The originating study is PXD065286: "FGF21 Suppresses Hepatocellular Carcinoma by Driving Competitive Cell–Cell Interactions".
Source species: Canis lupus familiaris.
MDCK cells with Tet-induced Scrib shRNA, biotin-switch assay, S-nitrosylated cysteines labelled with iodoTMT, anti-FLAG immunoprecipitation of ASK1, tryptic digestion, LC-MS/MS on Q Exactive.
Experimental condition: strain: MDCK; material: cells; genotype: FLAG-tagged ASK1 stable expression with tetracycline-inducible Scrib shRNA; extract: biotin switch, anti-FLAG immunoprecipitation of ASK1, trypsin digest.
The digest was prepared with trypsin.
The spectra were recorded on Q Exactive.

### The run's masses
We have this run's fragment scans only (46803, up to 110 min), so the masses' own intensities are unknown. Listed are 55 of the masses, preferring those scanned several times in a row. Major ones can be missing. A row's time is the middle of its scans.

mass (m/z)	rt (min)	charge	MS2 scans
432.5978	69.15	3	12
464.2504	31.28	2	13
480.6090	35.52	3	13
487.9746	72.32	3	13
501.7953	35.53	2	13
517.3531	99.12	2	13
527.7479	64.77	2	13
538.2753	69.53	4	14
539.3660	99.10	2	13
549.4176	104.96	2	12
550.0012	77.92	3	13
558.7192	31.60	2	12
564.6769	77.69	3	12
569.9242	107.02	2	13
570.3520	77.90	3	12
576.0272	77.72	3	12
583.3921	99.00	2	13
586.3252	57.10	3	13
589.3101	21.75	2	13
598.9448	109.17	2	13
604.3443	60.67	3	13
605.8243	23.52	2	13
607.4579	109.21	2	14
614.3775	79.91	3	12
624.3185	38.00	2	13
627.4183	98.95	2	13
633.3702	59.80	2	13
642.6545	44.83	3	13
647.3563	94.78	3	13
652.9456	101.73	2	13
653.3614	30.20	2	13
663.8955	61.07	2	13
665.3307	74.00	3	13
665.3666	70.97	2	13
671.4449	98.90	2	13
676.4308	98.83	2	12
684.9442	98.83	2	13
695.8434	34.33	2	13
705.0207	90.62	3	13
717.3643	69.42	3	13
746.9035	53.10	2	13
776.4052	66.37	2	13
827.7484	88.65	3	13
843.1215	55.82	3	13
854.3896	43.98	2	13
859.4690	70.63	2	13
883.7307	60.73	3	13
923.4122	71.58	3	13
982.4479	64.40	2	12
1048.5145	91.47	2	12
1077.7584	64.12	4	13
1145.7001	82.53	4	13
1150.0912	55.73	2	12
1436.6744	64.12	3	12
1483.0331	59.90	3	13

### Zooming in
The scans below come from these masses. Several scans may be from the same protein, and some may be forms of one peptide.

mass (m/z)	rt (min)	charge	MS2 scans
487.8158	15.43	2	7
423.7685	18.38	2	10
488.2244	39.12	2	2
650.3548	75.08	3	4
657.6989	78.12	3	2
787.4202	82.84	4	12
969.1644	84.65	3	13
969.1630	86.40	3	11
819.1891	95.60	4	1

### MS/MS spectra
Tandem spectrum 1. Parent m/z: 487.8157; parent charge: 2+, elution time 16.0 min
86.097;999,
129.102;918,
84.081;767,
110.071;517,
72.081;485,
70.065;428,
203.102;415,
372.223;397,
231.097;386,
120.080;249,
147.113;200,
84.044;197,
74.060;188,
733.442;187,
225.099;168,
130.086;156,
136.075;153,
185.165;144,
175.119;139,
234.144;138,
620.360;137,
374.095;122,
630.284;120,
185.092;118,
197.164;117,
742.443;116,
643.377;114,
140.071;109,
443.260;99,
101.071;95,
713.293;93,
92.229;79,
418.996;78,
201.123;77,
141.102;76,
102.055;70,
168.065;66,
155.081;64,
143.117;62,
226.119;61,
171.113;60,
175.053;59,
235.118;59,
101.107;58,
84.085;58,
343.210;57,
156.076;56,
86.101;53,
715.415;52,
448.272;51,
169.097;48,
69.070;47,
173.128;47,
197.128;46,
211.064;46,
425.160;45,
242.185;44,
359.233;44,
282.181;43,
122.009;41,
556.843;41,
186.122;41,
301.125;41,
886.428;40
Peptide call: KIIATTLSK (very high, 99%)
From: mitogen-activated protein kinase kinase kinase (MAP3K5, A0A8C0RVK6)
Fragment matches: 86.097 [immonium L/I], 129.102 [y1-H2O], 84.081 [immonium K-NH3], 147.113 [y1], 74.060 [immonium T], 733.442 [y7], 130.086 [y1-NH3], 234.144 [y2], 620.360 [y6], 101.107 [a1], 448.272 [y4], 242.185 [b2]

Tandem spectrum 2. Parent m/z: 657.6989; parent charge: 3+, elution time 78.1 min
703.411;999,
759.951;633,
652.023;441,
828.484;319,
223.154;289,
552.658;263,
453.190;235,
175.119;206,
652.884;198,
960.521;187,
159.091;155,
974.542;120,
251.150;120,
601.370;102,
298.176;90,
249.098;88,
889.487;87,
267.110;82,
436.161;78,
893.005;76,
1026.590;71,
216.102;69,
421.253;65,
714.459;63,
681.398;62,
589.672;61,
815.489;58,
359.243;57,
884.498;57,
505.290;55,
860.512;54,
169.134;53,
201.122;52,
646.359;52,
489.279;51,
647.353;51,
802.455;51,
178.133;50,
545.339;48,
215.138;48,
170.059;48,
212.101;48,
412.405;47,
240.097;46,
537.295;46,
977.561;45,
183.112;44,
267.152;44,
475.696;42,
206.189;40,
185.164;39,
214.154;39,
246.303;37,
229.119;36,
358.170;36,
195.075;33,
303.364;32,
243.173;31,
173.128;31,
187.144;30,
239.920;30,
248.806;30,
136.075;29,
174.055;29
Peptide call: WEHITTLIASLREFVR (very high, 99%)
From: mitogen-activated protein kinase kinase kinase (MAP3K5, A0A8C0RVK6)
Fragment matches: 703.411 [y12(2+)], 759.951 [y13(2+)], 652.023 [p-NH3(3+)], 828.484 [y14(2+)], 223.154 [internal HI-CO], 552.658 [y14(3+)], 453.190 [b3], 175.119 [y1], 652.884 [y11(2+)], 960.521 [y8-NH3], 159.091 [immonium W], 251.150 [internal HI], 249.098 [internal EH-H2O], 889.487 [y7-NH3], 267.110 [internal EH], 893.005 [y15(2+)], 421.253 [y3], 884.498 [y15-NH3(2+)], 201.122 [internal SL], 489.279 [y8(2+)], 802.455 [y6-NH3], 215.138 [internal IT], 977.561 [y8], 183.112 [internal SL-H2O], 173.128 [internal SL-CO], 187.144 [internal IT-CO]

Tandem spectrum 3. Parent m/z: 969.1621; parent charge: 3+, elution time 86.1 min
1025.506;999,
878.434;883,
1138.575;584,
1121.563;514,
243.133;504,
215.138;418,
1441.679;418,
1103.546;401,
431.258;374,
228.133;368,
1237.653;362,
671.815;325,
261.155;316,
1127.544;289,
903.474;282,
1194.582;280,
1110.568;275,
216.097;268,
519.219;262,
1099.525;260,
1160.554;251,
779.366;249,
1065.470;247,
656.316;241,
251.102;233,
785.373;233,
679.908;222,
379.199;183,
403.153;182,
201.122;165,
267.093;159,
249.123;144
Peptide call: LELDFDSHGISQVQVVLFGFQDAVNK (high, 90%)
From: mitogen-activated protein kinase kinase kinase (MAP3K5, A0A8C0RVK6)
Fragment matches: 1025.506 [y9], 878.434 [y8], 1138.575 [y10], 1121.563 [y10-NH3], 243.133 [b2], 215.138 [a2], 1441.679 [b13], 431.258 [y4], 228.133 [internal QV], 1237.653 [y11], 671.815 [b12(2+)], 261.155 [y2], 1127.544 [b10], 216.097 [internal SQ], 785.373 [b14(2+)], 201.122 [internal IS]

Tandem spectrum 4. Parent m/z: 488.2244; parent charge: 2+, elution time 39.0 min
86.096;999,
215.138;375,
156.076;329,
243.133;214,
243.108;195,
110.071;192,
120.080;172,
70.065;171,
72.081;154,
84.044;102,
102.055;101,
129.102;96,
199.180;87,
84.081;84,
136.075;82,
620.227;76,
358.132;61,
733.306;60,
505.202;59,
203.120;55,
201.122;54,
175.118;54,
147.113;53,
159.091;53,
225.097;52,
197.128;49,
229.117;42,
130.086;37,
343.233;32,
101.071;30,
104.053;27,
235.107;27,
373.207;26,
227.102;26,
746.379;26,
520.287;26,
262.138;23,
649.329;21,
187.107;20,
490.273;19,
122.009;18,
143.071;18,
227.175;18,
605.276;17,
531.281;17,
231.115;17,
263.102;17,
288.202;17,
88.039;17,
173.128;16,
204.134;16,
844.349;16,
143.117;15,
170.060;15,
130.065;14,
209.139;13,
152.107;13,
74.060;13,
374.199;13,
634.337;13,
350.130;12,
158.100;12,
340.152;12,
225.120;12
Peptide call: LELDFDSH (very high, 99%)
From: mitogen-activated protein kinase kinase kinase (MAP3K5, A0A8C0RVK6)
Fragment matches: 86.096 [immonium L/I], 215.138 [a2], 156.076 [y1], 243.133 [b2], 243.108 [y2], 110.071 [immonium H], 120.080 [immonium F], 84.044 [immonium E-H2O], 102.055 [immonium E], 620.227 [y5], 358.132 [y3], 733.306 [y6], 505.202 [y4], 201.122 [internal LD-CO], 225.097 [y2-H2O], 229.117 [internal LD], 235.107 [internal DF-CO], 263.102 [internal DF], 88.039 [immonium D], 844.349 [y7-H2O], 350.130 [internal FDS], 225.120 [b2-H2O]

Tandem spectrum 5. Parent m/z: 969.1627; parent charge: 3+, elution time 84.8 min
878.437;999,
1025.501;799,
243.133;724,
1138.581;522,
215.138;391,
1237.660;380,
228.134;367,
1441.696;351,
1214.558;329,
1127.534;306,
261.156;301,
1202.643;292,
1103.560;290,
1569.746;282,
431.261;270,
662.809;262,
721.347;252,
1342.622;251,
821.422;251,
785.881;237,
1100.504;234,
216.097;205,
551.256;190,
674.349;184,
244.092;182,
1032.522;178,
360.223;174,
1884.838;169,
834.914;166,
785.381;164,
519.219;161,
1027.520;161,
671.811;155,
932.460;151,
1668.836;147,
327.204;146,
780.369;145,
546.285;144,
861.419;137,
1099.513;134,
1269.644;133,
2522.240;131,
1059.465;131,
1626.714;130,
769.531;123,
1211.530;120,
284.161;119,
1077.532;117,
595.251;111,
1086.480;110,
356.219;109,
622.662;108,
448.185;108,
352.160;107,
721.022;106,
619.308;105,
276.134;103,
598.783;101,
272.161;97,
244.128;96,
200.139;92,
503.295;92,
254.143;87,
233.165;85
Same precursor as scan 3. The peaks in common include that scan's b13, b14(2+), y2, y4, y8, y9, y10 and y11.
Peptide call: LELDFDSHGISQVQVVLFGFQDAVNK (very high, 99%)
From: mitogen-activated protein kinase kinase kinase (MAP3K5, A0A8C0RVK6)
Fragment matches: 878.437 [y8], 1025.501 [y9], 243.133 [b2], 1138.581 [y10], 215.138 [a2], 1237.660 [y11], 228.134 [internal QV], 1441.696 [b13], 1214.558 [b11], 1127.534 [b10], 261.156 [y2], 1569.746 [b14], 431.261 [y4], 662.809 [b12-H2O(2+)], 721.347 [b13(2+)], 1342.622 [b12], 821.422 [y7], 785.881 [b14(2+) iso1], 216.097 [internal SQ], 674.349 [y6], 244.092 [internal QD], 360.223 [y3], 834.914 [b15(2+)], 785.381 [b14(2+)], 671.811 [b12(2+)], 932.460 [b17-NH3(2+)], 1668.836 [b15], 327.204 [internal VQV], 546.285 [y5], 861.419 [y8-NH3], 356.219 [b3], 448.185 [internal GFQD], 276.134 [internal FQ], 598.783 [b11-H2O(2+)], 244.128 [y2-NH3], 200.139 [internal QV-CO]

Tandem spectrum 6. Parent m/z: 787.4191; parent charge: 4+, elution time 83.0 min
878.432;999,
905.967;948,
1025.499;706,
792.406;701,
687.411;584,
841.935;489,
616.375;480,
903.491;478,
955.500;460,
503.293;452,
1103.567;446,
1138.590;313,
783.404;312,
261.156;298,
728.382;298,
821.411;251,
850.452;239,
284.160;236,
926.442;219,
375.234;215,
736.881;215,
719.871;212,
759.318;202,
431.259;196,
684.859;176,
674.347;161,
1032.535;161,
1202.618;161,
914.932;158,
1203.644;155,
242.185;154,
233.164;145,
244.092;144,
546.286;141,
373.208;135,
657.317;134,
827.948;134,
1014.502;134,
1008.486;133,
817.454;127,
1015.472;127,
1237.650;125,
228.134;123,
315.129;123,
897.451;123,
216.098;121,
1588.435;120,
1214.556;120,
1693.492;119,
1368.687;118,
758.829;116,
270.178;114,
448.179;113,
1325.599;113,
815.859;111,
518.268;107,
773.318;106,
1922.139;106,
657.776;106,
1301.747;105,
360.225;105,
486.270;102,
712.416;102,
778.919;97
Compared with scan 5, the neutral mass is about 241.18 Da heavier. Shared peaks include scan 5's y4, y5, y6, y7, y8, y9, y10 and y11. Moved by the same mass, divided by the ion's charge: that scan's b12(2+) to 792.406 (b14(2+) here), b13(2+) to 841.935 (b15(2+) here), b14(2+) to 905.967 (b16(2+) here), b15(2+) to 955.500 (b17(2+) here).
Peptide call: LKLELDFDSHGISQVQVVLFGFQDAVNK (very high, 99%)
From: mitogen-activated protein kinase kinase kinase (MAP3K5, A0A8C0RVK6)
Fragment matches: 878.432 [y8], 905.967 [b16(2+)], 1025.499 [y9], 792.406 [b14(2+)], 841.935 [b15(2+)], 955.500 [b17(2+)], 1138.590 [y10], 783.404 [b14-H2O(2+)], 261.156 [y2], 728.382 [b13(2+)], 821.411 [y7], 719.871 [b13-NH3(2+)], 431.259 [y4], 684.859 [b12(2+)], 674.347 [y6], 242.185 [b2], 244.092 [internal QD], 546.286 [y5], 657.317 [y6-NH3], 1008.486 [y9-NH3], 1237.650 [y11], 228.134 [internal QV], 315.129 [internal QDA], 897.451 [b16-NH3(2+)], 216.098 [internal SQ], 448.179 [internal GFQD], 360.225 [y3], 712.416 [b6]

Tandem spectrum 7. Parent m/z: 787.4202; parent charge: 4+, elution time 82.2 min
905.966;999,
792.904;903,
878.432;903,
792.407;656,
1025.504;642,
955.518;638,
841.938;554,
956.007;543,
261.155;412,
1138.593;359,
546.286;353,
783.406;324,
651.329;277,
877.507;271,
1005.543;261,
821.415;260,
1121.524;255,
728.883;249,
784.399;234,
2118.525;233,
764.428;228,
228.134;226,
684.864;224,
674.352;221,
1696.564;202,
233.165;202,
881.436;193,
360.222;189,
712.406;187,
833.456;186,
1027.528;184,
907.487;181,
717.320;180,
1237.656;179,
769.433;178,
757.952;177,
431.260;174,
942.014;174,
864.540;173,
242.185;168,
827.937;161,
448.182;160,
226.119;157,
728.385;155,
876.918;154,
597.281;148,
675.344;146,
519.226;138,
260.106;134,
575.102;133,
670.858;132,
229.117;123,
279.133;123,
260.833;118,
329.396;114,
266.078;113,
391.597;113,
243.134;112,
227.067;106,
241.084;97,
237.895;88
Same precursor as scan 6. Shared peaks include that scan's y4, y5, y6, y7, y8, y9, y10 and y11.
Peptide call: LKLELDFDSHGISQVQVVLFGFQDAVNK (very high, 99%)
From: mitogen-activated protein kinase kinase kinase (MAP3K5, A0A8C0RVK6)
Fragment matches: 905.966 [b16(2+)], 792.904 [b14(2+) iso1], 878.432 [y8], 792.407 [b14(2+)], 1025.504 [y9], 955.518 [b17(2+)], 841.938 [b15(2+)], 261.155 [y2], 1138.593 [y10], 546.286 [y5], 783.406 [b14-H2O(2+)], 821.415 [y7], 728.883 [b13(2+) iso1], 228.134 [internal QV], 684.864 [b12(2+)], 674.352 [y6], 360.222 [y3], 1237.656 [y11], 431.260 [y4], 242.185 [b2], 448.182 [internal GFQD], 728.385 [b13(2+)], 229.117 [internal LD], 243.134 [internal LE]

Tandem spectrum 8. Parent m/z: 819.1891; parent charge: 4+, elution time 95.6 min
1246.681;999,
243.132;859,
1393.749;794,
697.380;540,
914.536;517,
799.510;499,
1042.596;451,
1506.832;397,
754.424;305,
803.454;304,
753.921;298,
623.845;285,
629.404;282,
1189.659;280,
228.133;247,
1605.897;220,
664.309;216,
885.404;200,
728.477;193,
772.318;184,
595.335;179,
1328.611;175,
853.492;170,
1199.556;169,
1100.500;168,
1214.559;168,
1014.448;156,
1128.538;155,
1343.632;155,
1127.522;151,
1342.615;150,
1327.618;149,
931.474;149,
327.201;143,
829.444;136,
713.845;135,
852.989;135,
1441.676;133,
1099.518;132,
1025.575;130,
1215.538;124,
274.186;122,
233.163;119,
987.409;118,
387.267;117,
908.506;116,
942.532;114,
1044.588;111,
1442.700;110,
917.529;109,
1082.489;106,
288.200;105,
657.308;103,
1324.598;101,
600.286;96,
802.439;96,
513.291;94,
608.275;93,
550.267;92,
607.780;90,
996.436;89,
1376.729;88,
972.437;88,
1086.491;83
Compared with scan 5, this peptide measures about 368.26 Da heavier. Recurring here: scan 5's b2, b10, b11, b12 and b13. Shifted by that mass: that scan's y2 to 629.404 (y5 here), y3 to 728.477 (y6 here), y4 to 799.510 (y7 here), y5 to 914.536 (y8 here), y6 to 1042.596 (y9 here).
Peptide call: LELDFDSHGISQVQVVLFGFQDAVNKVLR (very high, 99%)
From: mitogen-activated protein kinase kinase kinase (MAP3K5, A0A8C0RVK6)
Fragment matches: 1246.681 [y11], 243.132 [b2], 1393.749 [y12], 697.380 [y12(2+)], 914.536 [y8], 799.510 [y7], 1042.596 [y9], 1506.832 [y13], 754.424 [y13(2+) iso1], 803.454 [y14(2+)], 753.921 [y13(2+)], 623.845 [y11(2+)], 629.404 [y5], 1189.659 [y10], 228.133 [internal QV], 1605.897 [y14], 728.477 [y6], 595.335 [y10(2+)], 853.492 [y15(2+) iso1], 1214.559 [b11], 1014.448 [b9], 1127.522 [b10], 1342.615 [b12], 327.201 [internal VQV], 852.989 [y15(2+)], 1441.676 [b13], 1025.575 [y9-NH3], 387.267 [y3], 908.506 [y16-NH3(2+)], 288.200 [y2], 1324.598 [b12-H2O], 513.291 [y9-NH3(2+)], 607.780 [b11(2+)], 996.436 [b9-H2O], 1376.729 [y12-NH3]

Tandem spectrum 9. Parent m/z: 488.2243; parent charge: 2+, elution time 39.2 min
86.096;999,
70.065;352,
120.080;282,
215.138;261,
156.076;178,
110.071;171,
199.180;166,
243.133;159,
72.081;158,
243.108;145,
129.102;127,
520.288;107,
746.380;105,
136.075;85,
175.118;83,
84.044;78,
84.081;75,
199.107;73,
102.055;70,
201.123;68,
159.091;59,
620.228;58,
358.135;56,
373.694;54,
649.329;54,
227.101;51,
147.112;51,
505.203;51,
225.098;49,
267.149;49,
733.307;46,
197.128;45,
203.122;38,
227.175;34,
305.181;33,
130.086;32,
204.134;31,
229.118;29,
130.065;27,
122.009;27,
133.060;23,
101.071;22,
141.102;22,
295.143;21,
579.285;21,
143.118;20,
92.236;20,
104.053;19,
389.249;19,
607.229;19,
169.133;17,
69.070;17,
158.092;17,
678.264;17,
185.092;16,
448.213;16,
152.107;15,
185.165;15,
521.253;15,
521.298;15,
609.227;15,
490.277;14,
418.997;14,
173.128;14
Same precursor as scan 4 and at about the same time. Shared peaks include scan 4's b2, y1, y2, y3, y4, y5 and y6.
Peptide call: LELDFDSH (very high, 99%)
From: mitogen-activated protein kinase kinase kinase (MAP3K5, A0A8C0RVK6)
Fragment matches: 86.096 [immonium L/I], 120.080 [immonium F], 215.138 [a2], 156.076 [y1], 110.071 [immonium H], 243.133 [b2], 243.108 [y2], 84.044 [immonium E-H2O], 102.055 [immonium E], 201.123 [internal LD-CO], 620.228 [y5], 358.135 [y3], 505.203 [y4], 225.098 [y2-H2O], 733.307 [y6], 229.118 [internal LD]

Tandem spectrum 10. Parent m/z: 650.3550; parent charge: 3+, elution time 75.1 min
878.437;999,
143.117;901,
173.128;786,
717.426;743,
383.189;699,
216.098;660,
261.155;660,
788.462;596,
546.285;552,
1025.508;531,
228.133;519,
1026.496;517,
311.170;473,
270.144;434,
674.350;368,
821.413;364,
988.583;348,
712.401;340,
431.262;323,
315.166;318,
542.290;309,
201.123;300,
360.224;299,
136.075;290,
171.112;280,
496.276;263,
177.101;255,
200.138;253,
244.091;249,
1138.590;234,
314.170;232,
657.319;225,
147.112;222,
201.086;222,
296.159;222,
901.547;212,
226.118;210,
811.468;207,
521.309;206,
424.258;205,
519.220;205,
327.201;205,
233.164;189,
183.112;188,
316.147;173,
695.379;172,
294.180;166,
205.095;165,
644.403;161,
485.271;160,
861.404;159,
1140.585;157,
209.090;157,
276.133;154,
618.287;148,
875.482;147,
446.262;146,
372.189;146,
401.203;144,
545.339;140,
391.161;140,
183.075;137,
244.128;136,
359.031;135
Compared with scan 3, the neutral mass is about 956.42 Da lighter. The peaks in common include that scan's y2, y4, y8, y9 and y10.
Peptide call: GISQVQVVLFGFQDAVNK (very high, 99%)
From: mitogen-activated protein kinase kinase kinase (MAP3K5, A0A8C0RVK6)
Fragment matches: 878.437 [y8], 143.117 [a2], 261.155 [y2], 546.285 [y5], 1025.508 [y9], 674.350 [y6], 821.413 [y7], 712.401 [b7], 431.262 [y4], 315.166 [internal SQV], 360.224 [y3], 171.112 [b2], 1138.590 [y10], 657.319 [y6-NH3], 147.112 [y1], 811.468 [b8], 327.201 [internal VQV], 695.379 [b7-NH3], 485.271 [b5], 861.404 [y8-NH3], 391.161 [internal FQD], 244.128 [y2-NH3]

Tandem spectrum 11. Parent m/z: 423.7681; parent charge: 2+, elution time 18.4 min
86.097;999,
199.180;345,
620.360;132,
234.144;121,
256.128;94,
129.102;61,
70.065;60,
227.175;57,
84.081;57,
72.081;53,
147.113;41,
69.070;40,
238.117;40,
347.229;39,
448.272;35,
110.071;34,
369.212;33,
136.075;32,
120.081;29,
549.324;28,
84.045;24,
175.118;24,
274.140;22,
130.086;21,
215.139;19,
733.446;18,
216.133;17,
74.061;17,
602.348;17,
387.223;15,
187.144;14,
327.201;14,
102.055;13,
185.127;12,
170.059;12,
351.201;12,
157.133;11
Against scan 1, this peptide measures about 128.10 Da lighter. Recurring here: that scan's y1, y2, y4, y6 and y7.
Peptide call: IIATTLSK (very high, 99%)
From: mitogen-activated protein kinase kinase kinase (MAP3K5, A0A8C0RVK6)
Fragment matches: 86.097 [immonium L/I], 199.180 [a2], 620.360 [y6], 234.144 [y2], 256.128 [internal ATT-H2O], 129.102 [y1-H2O], 227.175 [b2], 84.081 [immonium K-NH3], 147.113 [y1], 347.229 [y3], 448.272 [y4], 549.324 [y5], 274.140 [internal ATT], 130.086 [y1-NH3], 215.139 [internal TL], 733.446 [y7], 216.133 [y2-H2O], 74.061 [immonium T], 602.348 [y6-H2O], 387.223 [internal IATT], 187.144 [internal TL-CO], 185.127 [internal IA], 157.133 [internal IA-CO]

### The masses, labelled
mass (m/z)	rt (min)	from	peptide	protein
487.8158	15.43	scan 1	KIIATTLSK	MAP3K5
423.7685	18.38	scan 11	IIATTLSK	MAP3K5
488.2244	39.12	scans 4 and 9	LELDFDSH	MAP3K5
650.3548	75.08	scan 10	GISQVQVVLFGFQDAVNK	MAP3K5
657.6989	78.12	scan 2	WEHITTLIASLREFVR	MAP3K5
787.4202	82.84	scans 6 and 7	LKLELDFDSHGISQVQVVLFGFQDAVNK	MAP3K5
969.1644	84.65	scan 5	LELDFDSHGISQVQVVLFGFQDAVNK	MAP3K5
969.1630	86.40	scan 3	LELDFDSHGISQVQVVLFGFQDAVNK	MAP3K5
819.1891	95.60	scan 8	LELDFDSHGISQVQVVLFGFQDAVNKVLR	MAP3K5

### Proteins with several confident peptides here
- Scans 1, 2, 3, 4, 5, 6, 7, 8, 9, 10 and 11: 8 peptides of mitogen-activated protein kinase kinase kinase (MAP3K5, A0A8C0RVK6). These scans cover residues 1076-1091 and 1096-1135 of its 1366 residues.